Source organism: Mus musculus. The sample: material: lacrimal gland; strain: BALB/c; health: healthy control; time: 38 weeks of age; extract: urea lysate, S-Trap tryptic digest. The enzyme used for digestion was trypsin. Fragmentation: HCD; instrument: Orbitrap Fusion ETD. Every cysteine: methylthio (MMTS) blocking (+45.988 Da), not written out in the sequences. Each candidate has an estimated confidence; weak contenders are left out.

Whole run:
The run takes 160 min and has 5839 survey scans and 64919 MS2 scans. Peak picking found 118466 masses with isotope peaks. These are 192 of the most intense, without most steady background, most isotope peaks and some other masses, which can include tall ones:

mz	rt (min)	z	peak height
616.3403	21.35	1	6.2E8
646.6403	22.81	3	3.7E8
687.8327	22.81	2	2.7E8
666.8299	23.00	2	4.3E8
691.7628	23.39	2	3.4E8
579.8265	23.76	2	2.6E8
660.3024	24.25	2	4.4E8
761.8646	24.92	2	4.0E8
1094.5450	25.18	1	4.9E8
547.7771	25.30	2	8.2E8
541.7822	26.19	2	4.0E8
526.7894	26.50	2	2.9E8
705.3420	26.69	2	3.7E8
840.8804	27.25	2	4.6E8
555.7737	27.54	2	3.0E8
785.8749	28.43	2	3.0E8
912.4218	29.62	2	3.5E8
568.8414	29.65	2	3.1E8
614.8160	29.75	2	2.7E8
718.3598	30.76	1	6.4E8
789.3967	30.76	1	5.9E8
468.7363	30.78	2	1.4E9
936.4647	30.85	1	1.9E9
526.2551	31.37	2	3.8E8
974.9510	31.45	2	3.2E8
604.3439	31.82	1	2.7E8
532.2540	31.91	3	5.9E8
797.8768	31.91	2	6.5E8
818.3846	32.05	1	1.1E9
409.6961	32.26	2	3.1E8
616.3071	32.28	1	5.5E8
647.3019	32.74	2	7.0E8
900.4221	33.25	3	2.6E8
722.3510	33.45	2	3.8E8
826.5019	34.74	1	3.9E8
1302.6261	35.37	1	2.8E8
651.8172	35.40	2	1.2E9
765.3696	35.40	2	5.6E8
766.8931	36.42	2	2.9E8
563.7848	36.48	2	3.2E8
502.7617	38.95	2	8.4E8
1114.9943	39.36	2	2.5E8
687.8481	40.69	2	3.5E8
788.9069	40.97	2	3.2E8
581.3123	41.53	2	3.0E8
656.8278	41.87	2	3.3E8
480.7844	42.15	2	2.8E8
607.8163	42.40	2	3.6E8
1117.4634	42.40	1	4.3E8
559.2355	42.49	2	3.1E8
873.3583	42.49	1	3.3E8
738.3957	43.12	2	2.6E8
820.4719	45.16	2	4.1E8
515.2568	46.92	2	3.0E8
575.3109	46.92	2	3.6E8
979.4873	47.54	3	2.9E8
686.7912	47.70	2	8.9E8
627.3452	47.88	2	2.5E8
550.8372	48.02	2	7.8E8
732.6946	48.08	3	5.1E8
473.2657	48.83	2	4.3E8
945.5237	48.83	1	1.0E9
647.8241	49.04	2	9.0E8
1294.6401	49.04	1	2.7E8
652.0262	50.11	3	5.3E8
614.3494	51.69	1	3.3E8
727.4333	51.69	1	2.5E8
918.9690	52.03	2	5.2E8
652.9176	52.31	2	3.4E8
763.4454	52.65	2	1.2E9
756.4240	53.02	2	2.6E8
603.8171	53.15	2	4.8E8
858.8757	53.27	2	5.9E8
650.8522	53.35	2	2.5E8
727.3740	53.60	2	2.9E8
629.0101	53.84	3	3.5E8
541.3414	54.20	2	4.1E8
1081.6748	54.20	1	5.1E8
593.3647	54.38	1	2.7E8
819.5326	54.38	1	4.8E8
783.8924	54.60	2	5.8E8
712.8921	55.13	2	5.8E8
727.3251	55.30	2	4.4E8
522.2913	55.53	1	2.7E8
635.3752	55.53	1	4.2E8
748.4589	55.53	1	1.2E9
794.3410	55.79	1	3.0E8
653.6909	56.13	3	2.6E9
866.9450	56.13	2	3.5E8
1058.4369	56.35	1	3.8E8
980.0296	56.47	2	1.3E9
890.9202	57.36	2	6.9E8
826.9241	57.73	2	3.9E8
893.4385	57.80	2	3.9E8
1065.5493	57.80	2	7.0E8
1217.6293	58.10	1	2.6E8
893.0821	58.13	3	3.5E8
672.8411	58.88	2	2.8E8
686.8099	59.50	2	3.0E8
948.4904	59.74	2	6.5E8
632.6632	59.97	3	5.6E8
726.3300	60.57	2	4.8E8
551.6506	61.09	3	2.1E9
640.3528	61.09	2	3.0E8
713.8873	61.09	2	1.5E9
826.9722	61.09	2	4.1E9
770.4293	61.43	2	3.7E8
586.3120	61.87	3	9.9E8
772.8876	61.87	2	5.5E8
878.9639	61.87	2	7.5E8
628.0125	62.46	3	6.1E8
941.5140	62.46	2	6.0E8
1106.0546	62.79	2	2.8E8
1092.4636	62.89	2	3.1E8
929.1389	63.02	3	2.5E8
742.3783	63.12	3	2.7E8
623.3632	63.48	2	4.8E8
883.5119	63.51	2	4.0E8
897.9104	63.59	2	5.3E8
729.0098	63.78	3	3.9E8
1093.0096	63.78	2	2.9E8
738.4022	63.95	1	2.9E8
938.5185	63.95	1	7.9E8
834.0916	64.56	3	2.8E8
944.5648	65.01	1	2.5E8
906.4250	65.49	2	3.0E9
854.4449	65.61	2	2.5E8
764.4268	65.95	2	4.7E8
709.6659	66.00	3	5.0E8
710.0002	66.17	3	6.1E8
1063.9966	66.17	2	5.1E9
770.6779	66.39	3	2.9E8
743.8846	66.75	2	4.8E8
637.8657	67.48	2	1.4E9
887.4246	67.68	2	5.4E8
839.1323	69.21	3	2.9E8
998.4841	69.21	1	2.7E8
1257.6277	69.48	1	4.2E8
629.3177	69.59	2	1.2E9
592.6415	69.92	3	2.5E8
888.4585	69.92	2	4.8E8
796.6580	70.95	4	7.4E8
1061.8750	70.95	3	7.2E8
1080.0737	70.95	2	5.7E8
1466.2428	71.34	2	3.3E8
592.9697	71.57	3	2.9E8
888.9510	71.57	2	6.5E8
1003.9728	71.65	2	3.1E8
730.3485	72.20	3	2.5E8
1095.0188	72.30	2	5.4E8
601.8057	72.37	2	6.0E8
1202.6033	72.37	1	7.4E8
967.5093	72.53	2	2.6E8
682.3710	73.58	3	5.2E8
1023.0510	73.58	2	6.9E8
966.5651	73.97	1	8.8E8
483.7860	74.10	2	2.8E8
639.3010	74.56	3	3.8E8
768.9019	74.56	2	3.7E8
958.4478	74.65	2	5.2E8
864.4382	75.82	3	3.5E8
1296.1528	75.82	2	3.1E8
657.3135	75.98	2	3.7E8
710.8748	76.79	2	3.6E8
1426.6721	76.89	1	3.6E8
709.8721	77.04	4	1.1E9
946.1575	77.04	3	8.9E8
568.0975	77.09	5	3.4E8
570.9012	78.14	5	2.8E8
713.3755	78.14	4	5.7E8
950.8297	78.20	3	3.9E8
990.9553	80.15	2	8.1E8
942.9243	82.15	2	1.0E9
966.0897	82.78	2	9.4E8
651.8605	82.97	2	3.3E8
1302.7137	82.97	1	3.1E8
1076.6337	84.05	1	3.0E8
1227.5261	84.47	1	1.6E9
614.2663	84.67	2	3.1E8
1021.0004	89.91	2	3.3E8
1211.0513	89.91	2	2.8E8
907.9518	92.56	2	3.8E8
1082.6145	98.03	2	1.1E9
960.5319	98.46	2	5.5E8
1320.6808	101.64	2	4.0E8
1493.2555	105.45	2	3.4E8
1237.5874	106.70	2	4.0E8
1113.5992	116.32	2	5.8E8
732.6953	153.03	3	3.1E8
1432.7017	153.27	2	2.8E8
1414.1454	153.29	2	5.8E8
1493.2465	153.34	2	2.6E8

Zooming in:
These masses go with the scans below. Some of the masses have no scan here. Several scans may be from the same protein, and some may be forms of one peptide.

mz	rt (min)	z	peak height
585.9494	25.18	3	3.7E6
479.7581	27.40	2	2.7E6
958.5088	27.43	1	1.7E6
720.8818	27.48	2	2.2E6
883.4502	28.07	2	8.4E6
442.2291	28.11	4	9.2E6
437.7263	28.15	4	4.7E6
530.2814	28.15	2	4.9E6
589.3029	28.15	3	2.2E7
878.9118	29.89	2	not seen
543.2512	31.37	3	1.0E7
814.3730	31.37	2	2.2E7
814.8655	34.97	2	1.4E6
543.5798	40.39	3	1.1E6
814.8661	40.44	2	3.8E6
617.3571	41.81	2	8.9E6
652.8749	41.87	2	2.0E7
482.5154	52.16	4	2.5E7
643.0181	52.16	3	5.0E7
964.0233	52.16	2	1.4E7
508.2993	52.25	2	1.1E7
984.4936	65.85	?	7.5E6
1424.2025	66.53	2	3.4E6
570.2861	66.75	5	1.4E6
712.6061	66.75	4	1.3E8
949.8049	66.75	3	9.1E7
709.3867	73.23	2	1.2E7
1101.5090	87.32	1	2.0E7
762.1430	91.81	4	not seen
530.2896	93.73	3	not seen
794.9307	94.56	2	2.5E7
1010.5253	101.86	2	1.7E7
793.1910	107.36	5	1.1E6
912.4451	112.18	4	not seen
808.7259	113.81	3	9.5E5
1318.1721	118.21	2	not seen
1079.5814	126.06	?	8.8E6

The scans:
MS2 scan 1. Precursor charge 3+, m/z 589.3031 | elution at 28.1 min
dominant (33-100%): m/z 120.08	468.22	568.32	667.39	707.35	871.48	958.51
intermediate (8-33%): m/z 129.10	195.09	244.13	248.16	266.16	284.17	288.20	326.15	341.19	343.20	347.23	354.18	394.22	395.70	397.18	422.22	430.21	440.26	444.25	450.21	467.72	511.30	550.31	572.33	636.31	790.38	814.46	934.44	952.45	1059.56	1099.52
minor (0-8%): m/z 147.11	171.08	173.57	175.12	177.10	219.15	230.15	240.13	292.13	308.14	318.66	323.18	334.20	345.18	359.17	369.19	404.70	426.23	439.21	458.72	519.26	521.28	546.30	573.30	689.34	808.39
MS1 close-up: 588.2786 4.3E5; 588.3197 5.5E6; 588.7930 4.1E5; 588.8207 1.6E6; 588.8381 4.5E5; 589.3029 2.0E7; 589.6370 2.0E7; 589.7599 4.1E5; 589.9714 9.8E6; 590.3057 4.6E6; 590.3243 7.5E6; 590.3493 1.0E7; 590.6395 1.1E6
Proposed peptide: TSHAAPAATSGFVGAVGHK
Reliability: 99%
Protein: Peroxisomal multifunctional enzyme type 2 (Hsd17b4, P51660)
Peak assignments:
y6: 568.32
y7: 667.39
b5: 468.22
imm. F: 120.08
y9: 871.48
b8: 707.35
y10: 958.51
b7: 636.31
b11: 952.45
int. AAT: 244.13
y3: 341.19
b4: 397.18
y8: 814.46
y2: 284.17
b11-H2O++: 467.72
y5: 511.30
b11-H2O: 934.44
y4: 440.26
b3: 326.15
b9-H2O: 790.38
b12: 1099.52
y1-H2O: 129.10
b5-H2O: 450.21
b9-H2O++: 395.70
b8++: 354.18
y11: 1059.56
y2-H2O: 266.16
int. GH: 195.09
b9: 808.39
b7++: 318.66
y1: 147.11
b9++: 404.70
b3-H2O: 308.14
int. SGF: 292.13
b8-H2O: 689.34
b2-H2O: 171.08
y11-H2O++: 521.28
b8-H2O++: 345.18
y7++: 334.20
b10-H2O++: 439.21
int. AAP: 240.13
a4: 369.19

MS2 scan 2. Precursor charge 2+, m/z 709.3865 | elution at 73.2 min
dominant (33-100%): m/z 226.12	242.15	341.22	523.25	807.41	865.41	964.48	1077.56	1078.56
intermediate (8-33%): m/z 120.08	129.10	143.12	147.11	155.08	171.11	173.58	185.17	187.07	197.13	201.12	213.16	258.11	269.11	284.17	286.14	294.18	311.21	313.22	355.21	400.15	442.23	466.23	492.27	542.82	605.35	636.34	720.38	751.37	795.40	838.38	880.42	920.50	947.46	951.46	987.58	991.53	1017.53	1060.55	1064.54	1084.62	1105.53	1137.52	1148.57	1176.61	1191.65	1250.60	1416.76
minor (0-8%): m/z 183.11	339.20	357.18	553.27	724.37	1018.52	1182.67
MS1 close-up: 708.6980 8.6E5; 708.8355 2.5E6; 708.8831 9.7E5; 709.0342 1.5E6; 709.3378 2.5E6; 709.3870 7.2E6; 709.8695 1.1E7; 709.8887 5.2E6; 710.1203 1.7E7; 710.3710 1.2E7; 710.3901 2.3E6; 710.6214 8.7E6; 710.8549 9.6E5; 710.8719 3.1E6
Proposed peptide: GALVIVNDLGGDFK
Reliability: 99%
Protein: Peroxisomal multifunctional enzyme type 2 (Hsd17b4, P51660)
Peak assignments:
b3: 242.15
y10: 1077.56
y9: 964.48
y8: 865.41
b4: 341.22
y5: 523.25
y6: 636.34
int. LV-CO: 185.17
a4: 313.22
y2: 294.18
y7: 751.37
int. LV: 213.16
y1: 147.11
y1-H2O: 129.10
y4: 466.23
int. IVND: 442.23
y9-NH3: 947.46
imm. F: 120.08
Probable second peptide in the scan: VADALASAAGHLDDLPGALSALSDLHAHK, 4+, precursor 709.87. Ions: b2 171.11, y2 284.17, b3 286.14, y3 355.21, b4 357.18, y4 492.27, y5 605.35, y6 720.38, y7 807.41, y8 920.50, y9 991.53, y10 1078.56, y11 1191.65, y14 1416.76

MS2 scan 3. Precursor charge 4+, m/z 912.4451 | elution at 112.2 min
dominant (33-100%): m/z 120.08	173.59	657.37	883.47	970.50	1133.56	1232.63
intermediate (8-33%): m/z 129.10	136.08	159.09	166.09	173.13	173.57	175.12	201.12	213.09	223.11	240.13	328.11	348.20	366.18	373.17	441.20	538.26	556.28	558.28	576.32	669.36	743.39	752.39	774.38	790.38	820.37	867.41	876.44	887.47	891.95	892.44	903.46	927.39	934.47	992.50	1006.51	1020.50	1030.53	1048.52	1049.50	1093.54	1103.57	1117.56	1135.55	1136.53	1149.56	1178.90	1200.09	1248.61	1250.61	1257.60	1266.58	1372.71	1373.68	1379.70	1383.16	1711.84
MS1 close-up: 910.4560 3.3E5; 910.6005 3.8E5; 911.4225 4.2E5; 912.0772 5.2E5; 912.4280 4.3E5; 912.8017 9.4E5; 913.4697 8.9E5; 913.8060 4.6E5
Proposed peptide: LSGDWNPLHIDPDFASVAGFEKPILHGLCTFGF
Reliability: 90%
Protein: Peroxisomal multifunctional enzyme type 2 (Hsd17b4, P51660)
Peak assignments:
b10: 1133.56
imm. F: 120.08
y11: 1250.61
a2: 173.13
y10-H2O: 1135.55
b2: 201.12
imm. W: 159.09
y22++: 1200.09
b9: 1020.50
y25-H2O++: 1373.68
y8: 927.39
y1: 166.09
y2: 223.11
int. PLHID: 576.32
a9: 992.50
b11: 1248.61
y31+++: 1149.56
b3-H2O: 240.13
y16++: 891.95
y24+++: 876.44
y15: 1711.84
int. HID: 366.18
int. PLH: 348.20
b4: 373.17
b10-H2O++: 558.28
int. DPD: 328.11
int. IDPD: 441.20
y23++: 1257.60

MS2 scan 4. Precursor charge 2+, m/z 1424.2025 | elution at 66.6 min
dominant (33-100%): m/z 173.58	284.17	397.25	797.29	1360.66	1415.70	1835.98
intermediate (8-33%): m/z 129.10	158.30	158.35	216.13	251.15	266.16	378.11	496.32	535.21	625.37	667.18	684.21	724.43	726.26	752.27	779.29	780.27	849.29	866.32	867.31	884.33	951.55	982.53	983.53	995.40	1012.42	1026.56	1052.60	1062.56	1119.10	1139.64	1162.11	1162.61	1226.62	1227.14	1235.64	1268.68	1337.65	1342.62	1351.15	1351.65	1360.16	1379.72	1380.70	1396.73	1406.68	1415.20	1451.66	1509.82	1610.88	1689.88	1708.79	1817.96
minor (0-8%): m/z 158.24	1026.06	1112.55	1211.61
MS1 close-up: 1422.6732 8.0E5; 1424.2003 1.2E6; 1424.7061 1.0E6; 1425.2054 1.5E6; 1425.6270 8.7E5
Proposed peptide: ICDFSNASKPQTIQESTGGIVEVLHK
Reliability: 99%
Protein: Peroxisomal multifunctional enzyme type 2 (Hsd17b4, P51660)
Peak assignments:
y17: 1835.98
parent-NH3++: 1415.70
y2: 284.17
y3: 397.25
b7: 797.29
b25++ M+1: 1351.65
y4: 496.32
parent-H2O++: 1415.20
y2-H2O: 266.16
y13: 1396.73
y11: 1139.64
y5: 625.37
y23++: 1235.64
b8: 884.33
y6: 724.43
b9: 1012.42
b3: 378.11
b8-NH3: 867.31
b7-NH3: 780.27
int. LH: 251.15
y1-H2O: 129.10
b8-H2O: 866.32
y9: 951.55
y22++ M+1: 1162.61
y13-NH3: 1379.72
y12: 1268.68
y10: 1052.60
y15: 1610.88
b25++: 1351.15
y17-H2O: 1817.96
y14: 1509.82
y19++ M+1: 1026.56
b13: 1451.66
y18++: 982.53
y23-NH3++: 1227.14
b6: 726.26
b9-NH3: 995.40
int. SK: 216.13
b7-H2O: 779.29
b25-NH3++: 1342.62
y22++: 1162.11
y19++: 1026.06

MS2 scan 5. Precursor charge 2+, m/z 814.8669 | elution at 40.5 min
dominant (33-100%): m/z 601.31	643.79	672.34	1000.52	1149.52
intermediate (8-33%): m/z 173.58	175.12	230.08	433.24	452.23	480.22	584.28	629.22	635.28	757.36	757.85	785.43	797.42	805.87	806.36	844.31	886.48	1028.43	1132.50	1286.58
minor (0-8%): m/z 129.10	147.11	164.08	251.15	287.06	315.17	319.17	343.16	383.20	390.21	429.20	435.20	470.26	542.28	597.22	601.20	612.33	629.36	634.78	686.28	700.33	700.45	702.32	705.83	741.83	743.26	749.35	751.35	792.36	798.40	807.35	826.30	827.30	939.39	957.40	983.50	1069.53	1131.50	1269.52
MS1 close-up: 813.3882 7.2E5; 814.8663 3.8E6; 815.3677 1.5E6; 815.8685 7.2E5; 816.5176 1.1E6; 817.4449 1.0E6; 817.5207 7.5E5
Proposed peptide: N[Deamidated]NIHCNTIAPNAGSR
Reliability: 85%
Competing matches: NN[Deamidated]IHCNTIAPNAGSR (confidence 15%)
Protein: Peroxisomal multifunctional enzyme type 2 (Hsd17b4, P51660)
Peak assignments, assuming the first:
y11: 1149.52
y6: 601.31
y7: 672.34
y12++: 643.79
y10: 1000.52
y12: 1286.58
b2: 230.08
y8: 785.43
b4: 480.22
parent-NH3++: 806.36
y9: 886.48
a4: 452.23
b5: 629.22
y14++ M+1: 757.85
b9: 1028.43
parent-H2O++: 805.87
y11-NH3: 1132.50
y1: 175.12
b7: 844.31
y6-NH3: 584.28
y12-NH3++: 635.28
y14++: 757.36
y13++: 700.33
int. HC: 287.06
y10-NH3: 983.50
b6: 743.26
b8: 957.40
b8-H2O: 939.39
int. IH: 251.15
y11-H2O: 1131.50
a3: 315.17
y12-H2O++: 634.78
y4: 390.21
y3: 319.17
b7-H2O: 826.30
b3: 343.16

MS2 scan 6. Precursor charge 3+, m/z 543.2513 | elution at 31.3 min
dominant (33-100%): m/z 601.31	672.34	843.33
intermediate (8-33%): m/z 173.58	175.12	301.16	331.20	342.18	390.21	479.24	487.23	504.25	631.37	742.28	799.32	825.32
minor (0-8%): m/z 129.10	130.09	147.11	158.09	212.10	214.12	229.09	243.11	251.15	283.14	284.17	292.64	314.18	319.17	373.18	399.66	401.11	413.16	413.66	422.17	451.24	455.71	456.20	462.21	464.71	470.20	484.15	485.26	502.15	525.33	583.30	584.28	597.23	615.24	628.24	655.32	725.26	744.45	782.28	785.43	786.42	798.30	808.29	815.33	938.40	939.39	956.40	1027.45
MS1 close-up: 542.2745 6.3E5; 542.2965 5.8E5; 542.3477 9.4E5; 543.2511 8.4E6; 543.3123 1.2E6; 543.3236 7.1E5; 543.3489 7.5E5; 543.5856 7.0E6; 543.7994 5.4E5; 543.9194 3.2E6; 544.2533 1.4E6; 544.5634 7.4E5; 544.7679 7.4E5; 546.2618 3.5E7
Compared with scan 5, this peptide measures about 0.99 Da lighter. The peaks in common include that scan's y1, y3, y4, y6, y7 and y8. Shifted by that mass: scan 5's b2 to 229.09, b3 to 342.18, b4 to 479.24, b5 to 628.24, b6 to 742.28.
Proposed peptide: NNIHCNTIAPNAGSR
Reliability: 99%
Protein: Peroxisomal multifunctional enzyme type 2 (Hsd17b4, P51660)
Peak assignments:
y6: 601.31
y7: 672.34
b7: 843.33
y5: 504.25
y6++: 301.16
b7-H2O: 825.32
y4: 390.21
b6: 742.28
b4: 479.24
y5-NH3: 487.23
y1: 175.12
b3: 342.18
int. PN: 212.10
b2: 229.09
a3: 314.18
y6-NH3: 584.28
b5: 628.24
y3: 319.17
a7: 815.33
y8: 785.43
y6-NH3++: 292.64
b8-H2O: 938.40
b9: 1027.45
int. APN: 283.14
b7++: 422.17
b7-H2O++: 413.16
y7-NH3: 655.32
b7-NH3++: 413.66
int. NAG: 243.11
int. HCNT: 502.15
b6-NH3: 725.26
b8: 956.40
y1-NH3: 158.09
int. HCN: 401.11
y4-NH3: 373.18
a4: 451.24
y6-H2O: 583.30
int. IH: 251.15
b4-NH3: 462.21

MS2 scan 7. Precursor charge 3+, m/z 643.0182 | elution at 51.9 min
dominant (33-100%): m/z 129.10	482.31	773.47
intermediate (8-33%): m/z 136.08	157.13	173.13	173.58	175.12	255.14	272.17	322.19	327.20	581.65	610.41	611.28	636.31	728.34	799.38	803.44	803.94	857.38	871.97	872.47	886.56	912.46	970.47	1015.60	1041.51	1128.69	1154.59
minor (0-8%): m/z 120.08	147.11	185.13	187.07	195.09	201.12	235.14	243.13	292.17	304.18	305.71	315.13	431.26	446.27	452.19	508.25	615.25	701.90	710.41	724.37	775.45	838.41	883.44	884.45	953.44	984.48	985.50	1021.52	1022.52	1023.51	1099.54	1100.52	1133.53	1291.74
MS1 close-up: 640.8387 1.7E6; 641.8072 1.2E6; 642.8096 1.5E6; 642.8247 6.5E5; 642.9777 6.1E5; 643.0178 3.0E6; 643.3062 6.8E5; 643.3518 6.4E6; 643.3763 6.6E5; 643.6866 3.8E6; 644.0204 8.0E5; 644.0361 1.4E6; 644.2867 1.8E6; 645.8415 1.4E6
Proposed peptide: ALHGEQYLELYKPLPR
Reliability: 99%
Protein: Peroxisomal multifunctional enzyme type 2 (Hsd17b4, P51660)
Peak assignments:
y4: 482.31
y6: 773.47
y14+++: 581.65
y5: 610.41
y8: 1015.60
imm. Y: 136.08
y13++ M+1: 803.94
b7: 799.38
y7: 886.56
b9: 1041.51
y13++: 803.44
y14++ M+1: 872.47
a2: 157.13
b3: 322.19
y1: 175.12
y9: 1128.69
b6: 636.31
y2-NH3: 255.14
y14++: 871.97
y2: 272.17
b8: 912.46
b10: 1154.59
int. YK: 292.17
b3-H2O: 304.18
int. GEQ: 315.13
y10: 1291.74
int. LE: 243.13
int. HGEQ: 452.19
int. GE: 187.07
b2: 185.13
y5++: 305.71
b5: 508.25
int. HG: 195.09
y11++: 710.41

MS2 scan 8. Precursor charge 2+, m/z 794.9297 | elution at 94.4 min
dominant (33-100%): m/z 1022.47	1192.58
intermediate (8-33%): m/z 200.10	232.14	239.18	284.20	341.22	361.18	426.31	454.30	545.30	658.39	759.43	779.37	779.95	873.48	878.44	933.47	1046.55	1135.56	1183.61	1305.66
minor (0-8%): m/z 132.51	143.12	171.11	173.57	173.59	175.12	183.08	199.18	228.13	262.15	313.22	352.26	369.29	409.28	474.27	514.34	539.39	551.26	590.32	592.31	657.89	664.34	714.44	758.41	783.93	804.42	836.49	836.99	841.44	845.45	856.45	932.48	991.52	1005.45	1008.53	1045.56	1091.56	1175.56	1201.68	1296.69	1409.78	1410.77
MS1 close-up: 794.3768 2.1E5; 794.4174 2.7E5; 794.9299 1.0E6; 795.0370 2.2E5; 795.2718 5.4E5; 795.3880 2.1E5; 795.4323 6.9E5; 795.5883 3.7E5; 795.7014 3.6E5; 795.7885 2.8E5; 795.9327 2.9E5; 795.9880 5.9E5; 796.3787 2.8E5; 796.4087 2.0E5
Proposed peptide: LGILGLCNTLAIEGR
Reliability: 99%
Protein: Peroxisomal multifunctional enzyme type 2 (Hsd17b4, P51660)
Peak assignments:
y11: 1192.58
y9: 1022.47
b3: 284.20
y12: 1305.66
y10: 1135.56
y8: 873.48
y5: 545.30
y6: 658.39
y7: 759.43
y2: 232.14
a5: 426.31
int. GILG: 341.22
y3: 361.18
b5: 454.30
y4: 474.27
b2: 171.11
y11-NH3: 1175.56
y9-NH3: 1005.45
a2: 143.12
y1: 175.12
y8-NH3: 856.45

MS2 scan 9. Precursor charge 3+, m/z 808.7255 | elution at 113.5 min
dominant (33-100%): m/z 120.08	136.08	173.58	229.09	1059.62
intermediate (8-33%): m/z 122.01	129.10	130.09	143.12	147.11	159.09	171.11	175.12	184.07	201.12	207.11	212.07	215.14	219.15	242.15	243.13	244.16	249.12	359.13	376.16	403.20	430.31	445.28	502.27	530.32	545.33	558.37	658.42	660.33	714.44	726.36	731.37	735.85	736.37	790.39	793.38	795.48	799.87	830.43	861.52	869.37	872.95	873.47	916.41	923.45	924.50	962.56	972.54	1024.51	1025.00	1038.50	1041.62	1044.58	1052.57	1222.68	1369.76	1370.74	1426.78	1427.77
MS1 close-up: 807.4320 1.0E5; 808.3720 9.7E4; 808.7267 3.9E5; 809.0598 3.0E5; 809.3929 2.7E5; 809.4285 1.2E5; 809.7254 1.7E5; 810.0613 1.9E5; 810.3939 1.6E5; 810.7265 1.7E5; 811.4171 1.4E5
Proposed peptide: FVYEGSADFSCLPTFGVIVAQK
Reliability: 90%
Protein: Peroxisomal multifunctional enzyme type 2 (Hsd17b4, P51660)
Peak assignments:
imm. F: 120.08
y10: 1059.62
imm. Y: 136.08
y1: 147.11
y8: 861.52
y7: 714.44
y1-H2O: 129.10
y10-H2O: 1041.62
a2: 219.15
y4: 445.28
y10++: 530.32
b8: 869.37
y1-NH3: 130.09
y5: 558.37
int. PTFGV: 502.27
y9: 962.56
Probable second peptide in the scan: NNFSDTGNFGFGIQEHIDLGIK, 3+, precursor 808.39. Ions: b2 229.09, b3 376.16, y4 430.31, y5 545.33, y6 658.42, y7 795.48, y11 1222.68, y12 1369.76

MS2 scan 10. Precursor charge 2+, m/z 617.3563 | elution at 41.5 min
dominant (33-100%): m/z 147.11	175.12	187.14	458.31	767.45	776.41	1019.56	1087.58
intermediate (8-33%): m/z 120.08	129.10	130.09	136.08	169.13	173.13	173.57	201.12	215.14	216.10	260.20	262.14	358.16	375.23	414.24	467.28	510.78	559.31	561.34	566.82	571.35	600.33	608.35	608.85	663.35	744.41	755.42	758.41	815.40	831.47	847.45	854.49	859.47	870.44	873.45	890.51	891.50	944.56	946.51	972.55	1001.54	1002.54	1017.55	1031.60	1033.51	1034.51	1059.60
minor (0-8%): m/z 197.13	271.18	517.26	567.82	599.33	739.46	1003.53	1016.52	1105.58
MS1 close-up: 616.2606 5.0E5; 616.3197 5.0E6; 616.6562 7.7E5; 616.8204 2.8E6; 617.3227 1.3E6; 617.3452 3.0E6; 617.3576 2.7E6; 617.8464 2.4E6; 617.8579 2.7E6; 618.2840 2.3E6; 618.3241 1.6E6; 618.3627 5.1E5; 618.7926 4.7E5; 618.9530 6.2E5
Proposed peptide: VPNRPPDAVLR
Reliability: 99%
Protein: Peroxisomal multifunctional enzyme type 2 (Hsd17b4, P51660)
Peak assignments:
y7: 767.45
b7: 776.41
y4: 458.31
y1: 175.12
parent-NH3++: 608.85
b4: 467.28
y10-NH3++: 559.31
b8: 847.45
b10: 1059.60
b9: 946.51
y9-NH3++: 510.78
a2: 169.13
b2: 197.13
y2-NH3: 271.18

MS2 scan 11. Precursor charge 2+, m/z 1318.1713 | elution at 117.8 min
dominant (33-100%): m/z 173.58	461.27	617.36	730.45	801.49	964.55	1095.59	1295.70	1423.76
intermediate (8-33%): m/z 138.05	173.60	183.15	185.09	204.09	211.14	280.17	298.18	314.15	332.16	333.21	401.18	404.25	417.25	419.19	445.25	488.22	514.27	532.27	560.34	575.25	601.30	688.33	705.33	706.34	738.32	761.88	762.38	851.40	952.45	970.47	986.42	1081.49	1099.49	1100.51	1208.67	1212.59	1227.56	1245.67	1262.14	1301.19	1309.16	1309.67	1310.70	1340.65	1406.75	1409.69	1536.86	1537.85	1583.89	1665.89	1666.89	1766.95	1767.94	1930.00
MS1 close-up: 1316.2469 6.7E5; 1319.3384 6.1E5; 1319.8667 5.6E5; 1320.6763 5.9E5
Proposed peptide: LPSFSSSYTELQSIMYALGVGASVK
Reliability: 99%
Protein: Peroxisomal multifunctional enzyme type 2 (Hsd17b4, P51660)
Peak assignments:
y7: 617.36
y5: 461.27
y11: 1095.59
y9: 801.49
y13: 1295.70
y10: 964.55
y8: 730.45
y14: 1423.76
y16 M+1: 1666.89
y15 M+1: 1537.85
y17 M+1: 1767.94
y15: 1536.86
parent-NH3++: 1309.67
b10: 1099.49
y17: 1766.95
y12: 1208.67
y16: 1665.89
y6: 560.34
int. PSFS: 419.19
b10-H2O: 1081.49
b11: 1212.59
b9-H2O: 952.45
b12: 1340.65
y3: 333.21
int. PSF: 332.16
int. PS: 185.09
y4: 404.25
b8-H2O: 851.40
b4: 445.25
a4: 417.25
b2: 211.14
a2: 183.15
int. PSF-H2O: 314.15
b6-H2O: 601.30
b9: 970.47
b7: 706.34
b5: 532.27
y14-NH3: 1406.75
b3: 298.18
y18: 1930.00
b7-H2O: 688.33
b5-H2O: 514.27
b3-H2O: 280.17
parent-H2O++: 1309.16

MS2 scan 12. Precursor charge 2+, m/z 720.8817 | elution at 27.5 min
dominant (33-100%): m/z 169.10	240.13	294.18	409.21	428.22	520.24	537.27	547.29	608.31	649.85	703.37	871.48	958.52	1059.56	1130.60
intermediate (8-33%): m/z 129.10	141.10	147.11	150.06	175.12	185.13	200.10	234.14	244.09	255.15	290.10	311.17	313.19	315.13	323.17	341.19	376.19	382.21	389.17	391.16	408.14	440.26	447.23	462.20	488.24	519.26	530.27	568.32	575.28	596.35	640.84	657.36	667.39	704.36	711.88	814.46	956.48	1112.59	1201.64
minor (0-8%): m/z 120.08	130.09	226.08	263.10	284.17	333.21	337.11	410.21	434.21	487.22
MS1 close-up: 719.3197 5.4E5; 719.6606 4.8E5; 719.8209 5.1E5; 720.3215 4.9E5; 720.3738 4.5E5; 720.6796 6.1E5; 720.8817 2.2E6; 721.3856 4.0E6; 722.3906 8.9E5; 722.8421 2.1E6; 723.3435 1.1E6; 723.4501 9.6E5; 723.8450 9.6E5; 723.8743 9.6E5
Compared with scan 1, the neutral mass is about 325.14 Da lighter. Shared peaks include scan 1's y2, y4, y6, y7, y8, y9, y10 and y11. Moved by the same mass: scan 1's b7 to 311.17 (b4 here), b8 to 382.21 (b5 here).
Proposed peptide: AAPAATSGFVGAVGHK
Reliability: 99%
Protein: Peroxisomal multifunctional enzyme type 2 (Hsd17b4, P51660)
Peak assignments:
y14++: 649.85
int. PAATS: 428.22
y11: 1059.56
y10: 958.52
b3: 240.13
y12: 1130.60
y9: 871.48
y6: 568.32
y14-H2O++: 640.84
y1-H2O: 129.10
y13: 1201.64
y7: 667.39
y1: 147.11
b4: 311.17
y8: 814.46
b5: 382.21
y4: 440.26
y12-H2O: 1112.59
parent-H2O++: 711.88
y2: 284.17
imm. F: 120.08
y1-NH3: 130.09

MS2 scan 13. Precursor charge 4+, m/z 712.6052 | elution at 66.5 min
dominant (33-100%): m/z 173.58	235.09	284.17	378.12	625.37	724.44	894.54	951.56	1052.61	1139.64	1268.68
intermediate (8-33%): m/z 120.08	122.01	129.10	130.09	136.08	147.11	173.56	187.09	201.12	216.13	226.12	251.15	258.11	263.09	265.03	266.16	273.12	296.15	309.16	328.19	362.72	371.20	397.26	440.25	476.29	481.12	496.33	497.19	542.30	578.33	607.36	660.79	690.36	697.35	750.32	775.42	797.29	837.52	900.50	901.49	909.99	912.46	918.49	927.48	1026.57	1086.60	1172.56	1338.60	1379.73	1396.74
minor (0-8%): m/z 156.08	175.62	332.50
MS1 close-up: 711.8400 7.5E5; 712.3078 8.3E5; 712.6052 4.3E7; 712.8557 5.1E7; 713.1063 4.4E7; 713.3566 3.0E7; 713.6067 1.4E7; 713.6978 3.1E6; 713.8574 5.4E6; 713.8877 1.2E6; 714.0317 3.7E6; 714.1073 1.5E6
Same neutral mass as scan 4, at another charge and at about the same time. Recurring here: that scan's y4, y5, y6, y9, y10, y11, y12 and y13.
Proposed peptide: ICDFSNASKPQTIQESTGGIVEVLHK
Reliability: 99%
Protein: Peroxisomal multifunctional enzyme type 2 (Hsd17b4, P51660)
Peak assignments:
y6: 724.44
y9: 951.56
y11: 1139.64
a2: 235.09
y5: 625.37
b3: 378.12
y2: 284.17
y10: 1052.61
y8: 894.54
y12: 1268.68
imm. F: 120.08
y3: 397.26
y4: 496.33
y1-H2O: 129.10
b2: 263.09
y17++: 918.49
int. PQTIQE: 697.35
int. QE: 258.11
y13: 1396.74
b12: 1338.60
y2-H2O: 266.16
y13-NH3++: 690.36
y17-NH3++: 909.99
y1-NH3: 130.09
y13-NH3: 1379.73
b12-H2O++: 660.79
y7: 837.52
y6++: 362.72
b7: 797.29
int. PQTI: 440.25
y1: 147.11
int. IQE: 371.20
y5-H2O: 607.36
int. CD: 265.03
int. LH: 251.15
int. SNA: 273.12
y9++: 476.29
int. PQ: 226.12
int. SK: 216.13

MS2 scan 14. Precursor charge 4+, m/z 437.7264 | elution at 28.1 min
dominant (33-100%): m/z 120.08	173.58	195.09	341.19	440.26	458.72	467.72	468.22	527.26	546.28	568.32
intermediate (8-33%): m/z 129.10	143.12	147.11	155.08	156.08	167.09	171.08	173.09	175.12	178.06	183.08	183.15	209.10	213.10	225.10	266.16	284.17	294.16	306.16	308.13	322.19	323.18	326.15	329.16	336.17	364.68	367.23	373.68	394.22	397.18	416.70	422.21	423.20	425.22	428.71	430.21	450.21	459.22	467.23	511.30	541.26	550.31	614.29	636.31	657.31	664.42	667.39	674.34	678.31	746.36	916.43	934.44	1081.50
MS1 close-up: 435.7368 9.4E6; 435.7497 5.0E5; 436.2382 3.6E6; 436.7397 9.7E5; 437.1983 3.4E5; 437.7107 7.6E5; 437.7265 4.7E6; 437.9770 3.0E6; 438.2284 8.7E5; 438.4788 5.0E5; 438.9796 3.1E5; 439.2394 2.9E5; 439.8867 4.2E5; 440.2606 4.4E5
Compared with scan 1, this peptide measures about 18.01 Da lighter. Shared peaks include scan 1's b7, y1, y2, y3, y4, y5, y6 and y7. Moved by the same mass: scan 1's b11 to 934.44, b12 to 1081.50.
Proposed peptide: TSHAAPAAT[Dehydrated]SGFVGAVGHK
Reliability: 55%
Competing matches: TSHAAPAATS[Dehydrated]GFVGAVGHK (confidence 30%)
Protein: Peroxisomal multifunctional enzyme type 2 (Hsd17b4, P51660)
Peak assignments, assuming the first:
imm. F: 120.08
y6: 568.32
b5: 468.22
b11-H2O++: 458.72
y3: 341.19
int. GH: 195.09
y4: 440.26
b11++: 467.72
b11: 934.44
b10-H2O++: 430.21
y2: 284.17
b4: 397.18
b3: 326.15
y2-H2O: 266.16
b7: 636.31
y7: 667.39
y1-H2O: 129.10
y5: 511.30
int. GH-CO: 167.09
b5-H2O: 450.21
int. VGH: 294.16
y1: 147.11
int. HA: 209.10
y3-H2O: 323.18
b11-H2O: 916.43
b3-H2O: 308.13
int. AT[Dehydrated]: 155.08
b12: 1081.50
int. SH: 225.10
b12++: 541.26
b2-H2O: 171.08
int. PAAT[Dehydrated]SG: 467.23

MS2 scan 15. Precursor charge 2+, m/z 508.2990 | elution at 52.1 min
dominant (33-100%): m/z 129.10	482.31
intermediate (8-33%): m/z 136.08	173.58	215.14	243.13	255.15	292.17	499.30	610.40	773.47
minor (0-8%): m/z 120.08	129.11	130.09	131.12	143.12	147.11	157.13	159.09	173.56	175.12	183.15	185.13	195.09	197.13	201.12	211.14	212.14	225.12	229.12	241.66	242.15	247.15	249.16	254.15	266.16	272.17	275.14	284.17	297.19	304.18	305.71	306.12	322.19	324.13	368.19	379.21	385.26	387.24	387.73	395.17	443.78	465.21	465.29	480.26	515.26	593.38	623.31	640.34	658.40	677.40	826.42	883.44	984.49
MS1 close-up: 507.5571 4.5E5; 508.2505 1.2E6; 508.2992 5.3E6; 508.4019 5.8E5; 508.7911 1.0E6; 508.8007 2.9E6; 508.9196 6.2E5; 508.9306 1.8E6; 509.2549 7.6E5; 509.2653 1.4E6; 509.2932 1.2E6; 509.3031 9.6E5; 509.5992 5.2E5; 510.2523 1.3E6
Relative to scan 7, this peptide measures about 911.45 Da lighter. Recurring here: scan 7's y1, y2, y4, y5, y5++ and y6. Moved by the same mass: scan 7's b10 to 243.13 (b2 here).
Proposed peptide: ELYKPLPR
Reliability: 99%
Protein: Peroxisomal multifunctional enzyme type 2 (Hsd17b4, P51660)
Peak assignments:
y4: 482.31
y6: 773.47
a2: 215.14
y5: 610.40
imm. Y: 136.08
int. YK: 292.17
b2: 243.13
parent-H2O++: 499.30
y2-NH3: 255.15
y2: 272.17
y1: 175.12
b2-H2O: 225.12
y5++: 305.71
y3: 385.26
y4-NH3: 465.29
y6++: 387.24
int. PL: 211.14
y7++: 443.78
y4++: 241.66
int. PL-CO: 183.15
y5-NH3: 593.38
y5-NH3++: 297.19
imm. R: 129.11

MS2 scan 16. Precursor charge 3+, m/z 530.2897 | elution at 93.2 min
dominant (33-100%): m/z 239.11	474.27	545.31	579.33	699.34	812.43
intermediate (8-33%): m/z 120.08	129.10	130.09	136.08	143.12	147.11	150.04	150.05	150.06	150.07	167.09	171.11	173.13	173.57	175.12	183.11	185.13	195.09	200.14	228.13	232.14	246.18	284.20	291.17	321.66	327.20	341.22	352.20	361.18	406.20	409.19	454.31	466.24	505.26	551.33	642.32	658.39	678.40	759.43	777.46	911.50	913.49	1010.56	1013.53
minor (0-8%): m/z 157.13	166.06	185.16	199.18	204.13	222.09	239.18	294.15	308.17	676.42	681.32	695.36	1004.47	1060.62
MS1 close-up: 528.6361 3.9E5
The same neutral mass as scan 8, in a different charge state. Shared peaks include scan 8's b5, y1, y2, y3, y4, y5, y6 and y7.
Proposed peptide: LGILGLCNTLAIEGR
Reliability: 99%
Protein: Peroxisomal multifunctional enzyme type 2 (Hsd17b4, P51660)
Peak assignments:
y5: 545.31
b8-H2O: 812.43
y4: 474.27
y6: 658.39
b3: 284.20
y2: 232.14
int. GILG: 341.22
y1: 175.12
y3: 361.18
y7: 759.43
b2: 171.11
a2: 143.12
b5: 454.31
y9-H2O: 1004.47

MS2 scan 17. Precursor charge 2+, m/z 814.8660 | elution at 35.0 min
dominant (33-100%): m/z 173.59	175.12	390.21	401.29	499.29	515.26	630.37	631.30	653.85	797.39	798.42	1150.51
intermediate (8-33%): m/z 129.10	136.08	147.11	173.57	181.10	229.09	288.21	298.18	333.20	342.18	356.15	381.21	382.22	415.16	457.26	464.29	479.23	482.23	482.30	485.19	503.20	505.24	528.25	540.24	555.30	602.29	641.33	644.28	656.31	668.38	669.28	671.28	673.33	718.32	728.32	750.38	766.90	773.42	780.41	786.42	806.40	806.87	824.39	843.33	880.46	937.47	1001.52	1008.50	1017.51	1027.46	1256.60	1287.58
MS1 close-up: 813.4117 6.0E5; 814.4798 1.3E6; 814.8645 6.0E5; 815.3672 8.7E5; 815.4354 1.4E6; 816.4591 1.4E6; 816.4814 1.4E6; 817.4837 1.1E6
Relative to scan 6, the neutral mass is about 0.99 Da heavier. Shared peaks include that scan's b2, b3, b4, b7, b9, y1 and y4. Moved by the same mass: scan 6's y5 to 505.24, y6 to 602.29, y7 to 673.33, y8 to 786.42.
Proposed peptide: NNIHCNTIAPN[Deamidated]AGSR
Reliability: 99%
Protein: Peroxisomal multifunctional enzyme type 2 (Hsd17b4, P51660)
Peak assignments:
y1: 175.12
y4: 390.21
y11: 1150.51
y6: 602.29
b2: 229.09
y12: 1287.58
y10: 1001.52
y7: 673.33
y8: 786.42
y7-NH3: 656.31
b4: 479.23
b7: 843.33
y5: 505.24
y12++: 644.28
b9: 1027.46
b3: 342.18

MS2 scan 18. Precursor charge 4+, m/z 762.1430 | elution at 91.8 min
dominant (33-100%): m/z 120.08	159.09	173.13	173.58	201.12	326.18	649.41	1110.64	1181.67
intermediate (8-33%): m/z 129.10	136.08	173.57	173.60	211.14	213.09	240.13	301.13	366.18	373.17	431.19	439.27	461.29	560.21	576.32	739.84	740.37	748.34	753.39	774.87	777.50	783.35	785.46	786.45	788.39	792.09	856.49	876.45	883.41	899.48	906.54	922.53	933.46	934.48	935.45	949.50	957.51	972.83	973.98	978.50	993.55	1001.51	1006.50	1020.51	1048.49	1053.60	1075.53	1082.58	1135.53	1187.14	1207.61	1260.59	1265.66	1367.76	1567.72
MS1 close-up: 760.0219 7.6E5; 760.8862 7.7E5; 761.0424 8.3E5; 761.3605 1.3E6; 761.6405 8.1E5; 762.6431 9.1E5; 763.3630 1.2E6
Compared with scan 3, the neutral mass is about 601.21 Da lighter. Shared peaks include that scan's b2, b4 and b9. Moved by the same mass, divided by the ion's charge: scan 3's y8 to 326.18 (y3 here), y11 to 649.41 (y6 here), y15 to 1110.64 (y10 here), y22++ to 899.48 (y17++ here).
Proposed peptide: LSGDWNPLHIDPDFASVAGFEKPILHGL
Reliability: 99%
Protein: Peroxisomal multifunctional enzyme type 2 (Hsd17b4, P51660)
Peak assignments:
imm. F: 120.08
y11: 1181.67
y10: 1110.64
a2: 173.13
y6: 649.41
y3: 326.18
b2: 201.12
imm. W: 159.09
int. PLHID: 576.32
b3-H2O: 240.13
y7: 777.50
y8: 906.54
y17++: 899.48
int. DP: 213.09
y13: 1367.76
y9: 1053.60
int. WN: 301.13
b9: 1020.51
y22++: 1187.14
b4: 373.17
y4: 439.27
b8: 883.41
int. PDFA: 431.19
int. HID: 366.18
int. PLHI: 461.29
int. PL: 211.14

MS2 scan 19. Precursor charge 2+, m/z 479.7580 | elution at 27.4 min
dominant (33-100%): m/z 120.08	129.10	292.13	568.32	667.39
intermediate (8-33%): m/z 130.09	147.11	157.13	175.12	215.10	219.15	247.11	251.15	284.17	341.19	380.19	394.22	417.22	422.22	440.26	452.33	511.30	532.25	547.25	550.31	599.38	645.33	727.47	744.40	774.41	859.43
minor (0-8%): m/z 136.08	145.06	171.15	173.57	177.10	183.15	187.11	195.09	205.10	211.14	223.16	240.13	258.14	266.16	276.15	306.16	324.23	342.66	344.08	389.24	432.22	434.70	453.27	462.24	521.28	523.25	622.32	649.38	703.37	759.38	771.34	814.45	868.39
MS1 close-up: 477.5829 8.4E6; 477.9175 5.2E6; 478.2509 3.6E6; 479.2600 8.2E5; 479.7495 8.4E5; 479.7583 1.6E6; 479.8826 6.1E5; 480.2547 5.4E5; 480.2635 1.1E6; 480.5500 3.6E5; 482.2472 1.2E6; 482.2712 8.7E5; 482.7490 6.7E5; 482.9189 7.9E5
Compared with scan 12, this peptide measures about 482.25 Da lighter. Recurring here: that scan's y1, y2, y4, y6, y7 and y8.
Proposed peptide: SGFVGAVGHK
Reliability: 99%
Protein: Peroxisomal multifunctional enzyme type 2 (Hsd17b4, P51660)
Peak assignments:
y6: 568.32
imm. F: 120.08
y1-H2O: 129.10
y7: 667.39
b3: 292.13
y3: 341.19
y1: 147.11
y2: 284.17
y1-NH3: 130.09
y4: 440.26
y5: 511.30
int. GH: 195.09
y8: 814.45
y2-H2O: 266.16
b2: 145.06
int. GF-CO: 177.10
int. GF: 205.10

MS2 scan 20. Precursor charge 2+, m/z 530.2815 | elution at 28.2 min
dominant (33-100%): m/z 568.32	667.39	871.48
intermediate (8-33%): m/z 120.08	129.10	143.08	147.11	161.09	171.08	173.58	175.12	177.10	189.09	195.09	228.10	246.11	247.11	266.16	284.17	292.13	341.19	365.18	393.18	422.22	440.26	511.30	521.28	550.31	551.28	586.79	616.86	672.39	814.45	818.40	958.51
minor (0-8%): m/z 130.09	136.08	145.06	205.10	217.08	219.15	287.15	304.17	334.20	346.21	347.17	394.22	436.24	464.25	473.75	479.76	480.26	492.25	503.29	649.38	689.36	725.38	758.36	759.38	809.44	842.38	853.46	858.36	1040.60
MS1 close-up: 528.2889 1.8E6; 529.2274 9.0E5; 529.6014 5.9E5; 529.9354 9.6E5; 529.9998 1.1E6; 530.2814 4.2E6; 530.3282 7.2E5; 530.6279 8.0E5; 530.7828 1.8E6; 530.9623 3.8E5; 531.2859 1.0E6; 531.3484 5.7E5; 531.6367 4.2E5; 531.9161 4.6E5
Against scan 19, the neutral mass is about 101.05 Da heavier. Shared peaks include scan 19's y1, y2, y3, y4, y5, y6, y7 and y8. Shifted by that mass: that scan's b2 to 246.11 (b3 here), b3 to 393.18 (b4 here).
Proposed peptide: TSGFVGAVGHK
Reliability: 99%
Protein: Peroxisomal multifunctional enzyme type 2 (Hsd17b4, P51660)
Peak assignments:
y6: 568.32
y7: 667.39
y9: 871.48
a2: 161.09
a4: 365.18
b2: 189.09
b3-H2O: 228.10
y3: 341.19
imm. F: 120.08
y8: 814.45
b3: 246.11
b2-H2O: 171.08
y2: 284.17
y1-H2O: 129.10
y10: 958.51
int. GF-CO: 177.10
b4: 393.18
y4: 440.26
y5: 511.30
y1: 147.11
parent-H2O++: 521.28
int. SGF: 292.13
int. GH: 195.09
y2-H2O: 266.16
y9++: 436.24
int. GF: 205.10
y1-NH3: 130.09
a5: 464.25
y10++ M+1: 480.26
y10++: 479.76
int. GFV: 304.17
b5: 492.25
y7++: 334.20
int. SG: 145.06

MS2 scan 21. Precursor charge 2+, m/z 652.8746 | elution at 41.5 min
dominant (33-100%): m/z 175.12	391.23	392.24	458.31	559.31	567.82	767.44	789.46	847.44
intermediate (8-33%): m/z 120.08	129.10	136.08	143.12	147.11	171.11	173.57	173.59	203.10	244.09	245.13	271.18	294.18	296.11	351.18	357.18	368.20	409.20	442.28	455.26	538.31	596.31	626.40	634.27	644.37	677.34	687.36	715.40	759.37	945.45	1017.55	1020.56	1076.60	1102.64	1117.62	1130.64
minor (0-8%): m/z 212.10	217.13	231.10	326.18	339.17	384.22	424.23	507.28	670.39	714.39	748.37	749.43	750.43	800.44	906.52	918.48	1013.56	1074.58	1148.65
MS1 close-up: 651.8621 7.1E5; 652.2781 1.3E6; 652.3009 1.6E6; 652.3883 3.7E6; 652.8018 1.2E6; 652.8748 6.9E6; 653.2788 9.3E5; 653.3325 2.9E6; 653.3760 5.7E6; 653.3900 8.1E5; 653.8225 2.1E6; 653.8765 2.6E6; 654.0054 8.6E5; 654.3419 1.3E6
Against scan 10, the neutral mass is about 71.04 Da heavier. The peaks in common include that scan's y1, y4 and y7. Moved by the same mass: scan 10's b4 to 538.31 (b5 here), b7 to 847.44 (b8 here), b8 to 918.48 (b9 here), b9 to 1017.55 (b10 here), b10 to 1130.64 (b11 here).
Proposed peptide: AVPNRPPDAVLR
Reliability: 99%
Protein: Peroxisomal multifunctional enzyme type 2 (Hsd17b4, P51660)
Peak assignments:
b8: 847.44
y4: 458.31
y7: 767.44
y10-NH3++: 559.31
y1: 175.12
y10++: 567.82
y10-NH3: 1117.62
b11: 1130.64
b5: 538.31
a2: 143.12
a11: 1102.64
int. PNR: 368.20
parent-NH3++: 644.37
b10: 1017.55
y2-NH3: 271.18
y9-NH3: 1020.56
int. PNRPPD: 677.34
b2: 171.11
b7-NH3: 715.40
y6: 670.39
y7++: 384.22
int. PN: 212.10
b8++: 424.23
y7-H2O: 749.43
b9: 918.48
y8-NH3: 906.52

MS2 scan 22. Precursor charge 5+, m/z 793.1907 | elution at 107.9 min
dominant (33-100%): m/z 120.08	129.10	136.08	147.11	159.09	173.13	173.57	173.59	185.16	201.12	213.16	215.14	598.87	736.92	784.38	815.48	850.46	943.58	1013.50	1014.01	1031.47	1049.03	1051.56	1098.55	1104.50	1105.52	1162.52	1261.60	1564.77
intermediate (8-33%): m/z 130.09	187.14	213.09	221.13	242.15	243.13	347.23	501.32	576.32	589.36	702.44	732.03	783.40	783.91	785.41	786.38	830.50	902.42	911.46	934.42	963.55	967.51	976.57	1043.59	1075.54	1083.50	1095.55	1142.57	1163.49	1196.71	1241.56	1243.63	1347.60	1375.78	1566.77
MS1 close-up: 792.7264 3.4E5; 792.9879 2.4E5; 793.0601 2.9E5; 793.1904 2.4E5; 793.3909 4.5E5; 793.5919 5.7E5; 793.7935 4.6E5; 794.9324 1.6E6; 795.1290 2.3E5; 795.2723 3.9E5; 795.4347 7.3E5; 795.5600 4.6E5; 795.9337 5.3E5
Proposed peptide: LSGDWNPLHIDPDFASVAGFEKPILHGLCTFGFSAR at M+1
Reliability: 90%
Protein: Peroxisomal multifunctional enzyme type 2 (Hsd17b4, P51660)
Peak assignments:
imm. F: 120.08
y10: 1104.50
b2: 201.12
y18++ M+1: 1014.01
y20++: 1098.55
y19++: 1049.03
imm. W: 159.09
a2: 173.13
y14: 1564.77
y18++: 1013.50
y16++: 911.46
y22+++: 785.41
int. PLHID: 576.32
y11: 1241.56

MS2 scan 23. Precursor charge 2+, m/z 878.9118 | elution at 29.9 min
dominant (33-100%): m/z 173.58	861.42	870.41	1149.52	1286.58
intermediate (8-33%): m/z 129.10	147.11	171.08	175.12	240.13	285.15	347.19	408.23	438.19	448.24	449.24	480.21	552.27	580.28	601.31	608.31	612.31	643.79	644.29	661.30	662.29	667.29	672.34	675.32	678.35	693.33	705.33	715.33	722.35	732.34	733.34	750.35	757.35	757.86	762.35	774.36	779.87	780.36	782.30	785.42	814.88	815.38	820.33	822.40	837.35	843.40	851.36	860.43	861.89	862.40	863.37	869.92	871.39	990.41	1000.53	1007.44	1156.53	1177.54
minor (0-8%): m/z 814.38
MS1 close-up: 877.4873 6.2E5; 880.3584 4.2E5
Relative to scan 5, the neutral mass is about 128.09 Da heavier. Shared peaks include scan 5's y6, y7, y8, y10, y11, y12, y12++ and y14++. Moved by the same mass: scan 5's b4 to 608.31 (b5 here), b9 to 1156.53 (b10 here).
Proposed peptide: KN[Deamidated]NIHCNTIAPNAGSR
Reliability: 75%
Competing matches: KNN[Deamidated]IHCNTIAPNAGSR (confidence 25%)
Protein: Peroxisomal multifunctional enzyme type 2 (Hsd17b4, P51660)
Peak assignments, assuming the first:
y11: 1149.52
parent-NH3++: 870.41
y12: 1286.58
y7: 672.34
y6: 601.31
y15++ M+1: 815.38
y14++ M+1: 757.86
y14++: 757.35
parent-H2O++: 869.92
y15++: 814.88
y10: 1000.53
b5: 608.31
b10: 1156.53
y12++: 643.79
y1: 175.12
y8: 785.42

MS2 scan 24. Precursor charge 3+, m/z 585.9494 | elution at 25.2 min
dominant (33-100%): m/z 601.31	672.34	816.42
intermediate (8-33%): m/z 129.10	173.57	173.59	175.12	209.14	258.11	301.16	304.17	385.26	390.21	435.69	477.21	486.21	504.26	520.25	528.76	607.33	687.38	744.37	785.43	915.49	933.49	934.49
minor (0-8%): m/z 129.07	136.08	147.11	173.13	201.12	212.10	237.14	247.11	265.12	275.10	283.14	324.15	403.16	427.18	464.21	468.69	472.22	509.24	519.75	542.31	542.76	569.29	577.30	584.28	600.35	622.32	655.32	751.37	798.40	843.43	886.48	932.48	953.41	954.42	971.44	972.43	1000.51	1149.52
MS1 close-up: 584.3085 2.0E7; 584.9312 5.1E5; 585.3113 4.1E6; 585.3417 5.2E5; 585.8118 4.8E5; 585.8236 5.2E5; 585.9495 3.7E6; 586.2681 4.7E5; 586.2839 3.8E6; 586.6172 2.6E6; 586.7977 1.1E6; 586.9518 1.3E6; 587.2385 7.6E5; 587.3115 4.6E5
Compared with scan 6, this peptide measures about 128.09 Da heavier. Shared peaks include scan 6's y1, y4, y5, y6, y6++, y7 and y8. Shifted by that mass, divided by the ion's charge: scan 6's b4 to 607.33 (b5 here), b7++ to 486.21 (b8++ here).
Proposed peptide: KNNIHCNTIAPNAGSR
Reliability: 99%
Protein: Peroxisomal multifunctional enzyme type 2 (Hsd17b4, P51660)
Peak assignments:
y6: 601.31
y7: 672.34
b8-H2O++: 477.21
y8: 785.43
y6++: 301.16
b8++: 486.21
y5: 504.26
y1: 175.12
b7++: 435.69
b5: 607.33
y4: 390.21
b5++: 304.17
y10: 1000.51
y9: 886.48
y6-NH3: 584.28
b7-NH3++: 427.18
int. AG: 129.07
b8-H2O M+1: 954.42
int. PN: 212.10
int. APN: 283.14
b8-H2O: 953.41
y11: 1149.52
y7-NH3: 655.32
b9++: 542.76

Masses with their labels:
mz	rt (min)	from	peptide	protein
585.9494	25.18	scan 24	KNNIHCNTIAPNAGSR	Hsd17b4
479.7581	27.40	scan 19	SGFVGAVGHK	Hsd17b4
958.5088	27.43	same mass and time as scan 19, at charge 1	SGFVGAVGHK	Hsd17b4
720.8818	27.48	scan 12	AAPAATSGFVGAVGHK	Hsd17b4
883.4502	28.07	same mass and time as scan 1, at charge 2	TSHAAPAATSGFVGAVGHK	Hsd17b4
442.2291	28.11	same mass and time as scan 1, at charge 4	TSHAAPAATSGFVGAVGHK	Hsd17b4
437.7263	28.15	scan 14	TSHAAPAAT[Dehydrated]SGFVGAVGHK (site uncertain)	Hsd17b4
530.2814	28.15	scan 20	TSGFVGAVGHK	Hsd17b4
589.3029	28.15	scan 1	TSHAAPAATSGFVGAVGHK	Hsd17b4
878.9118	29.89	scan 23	KN[Deamidated]NIHCNTIAPNAGSR (site uncertain)	Hsd17b4
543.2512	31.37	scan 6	NNIHCNTIAPNAGSR	Hsd17b4
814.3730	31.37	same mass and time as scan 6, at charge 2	NNIHCNTIAPNAGSR	Hsd17b4
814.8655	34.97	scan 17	NNIHCNTIAPN[Deamidated]AGSR	Hsd17b4
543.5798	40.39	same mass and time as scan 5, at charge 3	N[Deamidated]NIHCNTIAPNAGSR (site uncertain)	Hsd17b4
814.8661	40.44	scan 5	N[Deamidated]NIHCNTIAPNAGSR (site uncertain)	Hsd17b4
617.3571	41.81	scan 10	VPNRPPDAVLR	Hsd17b4
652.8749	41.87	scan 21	AVPNRPPDAVLR	Hsd17b4
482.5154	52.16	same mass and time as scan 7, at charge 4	ALHGEQYLELYKPLPR	Hsd17b4
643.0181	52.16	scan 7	ALHGEQYLELYKPLPR	Hsd17b4
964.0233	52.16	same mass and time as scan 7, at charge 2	ALHGEQYLELYKPLPR	Hsd17b4
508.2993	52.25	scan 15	ELYKPLPR	Hsd17b4
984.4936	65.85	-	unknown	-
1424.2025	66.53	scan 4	ICDFSNASKPQTIQESTGGIVEVLHK	Hsd17b4
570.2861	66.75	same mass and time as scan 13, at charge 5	ICDFSNASKPQTIQESTGGIVEVLHK	Hsd17b4
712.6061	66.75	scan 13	ICDFSNASKPQTIQESTGGIVEVLHK	Hsd17b4
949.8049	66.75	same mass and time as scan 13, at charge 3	ICDFSNASKPQTIQESTGGIVEVLHK	Hsd17b4
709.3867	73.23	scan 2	GALVIVNDLGGDFK	Hsd17b4
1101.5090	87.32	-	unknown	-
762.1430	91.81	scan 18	LSGDWNPLHIDPDFASVAGFEKPILHGL	Hsd17b4
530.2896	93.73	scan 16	LGILGLCNTLAIEGR	Hsd17b4
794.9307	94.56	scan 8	LGILGLCNTLAIEGR	Hsd17b4
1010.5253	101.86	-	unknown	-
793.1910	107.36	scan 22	LSGDWNPLHIDPDFASVAGFEKPILHGLCTFGFSAR at M+1	Hsd17b4
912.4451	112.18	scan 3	LSGDWNPLHIDPDFASVAGFEKPILHGLCTFGF	Hsd17b4
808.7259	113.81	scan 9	FVYEGSADFSCLPTFGVIVAQK	Hsd17b4
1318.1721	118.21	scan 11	LPSFSSSYTELQSIMYALGVGASVK	Hsd17b4
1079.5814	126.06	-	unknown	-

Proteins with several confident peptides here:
- Scans 1, 2, 3, 4, 5, 6, 7, 8, 9, 10, 11, 12, 13, 14, 15, 16, 17, 18, 19, 20, 21, 22, 23 and 24: 18 peptides of Peroxisomal multifunctional enzyme type 2 (Hsd17b4, P51660). These scans cover residues 33-46, 169-199, 276-301, 312-355, 362-383, 403-418, 482-493 and 506-541 of its 735 residues.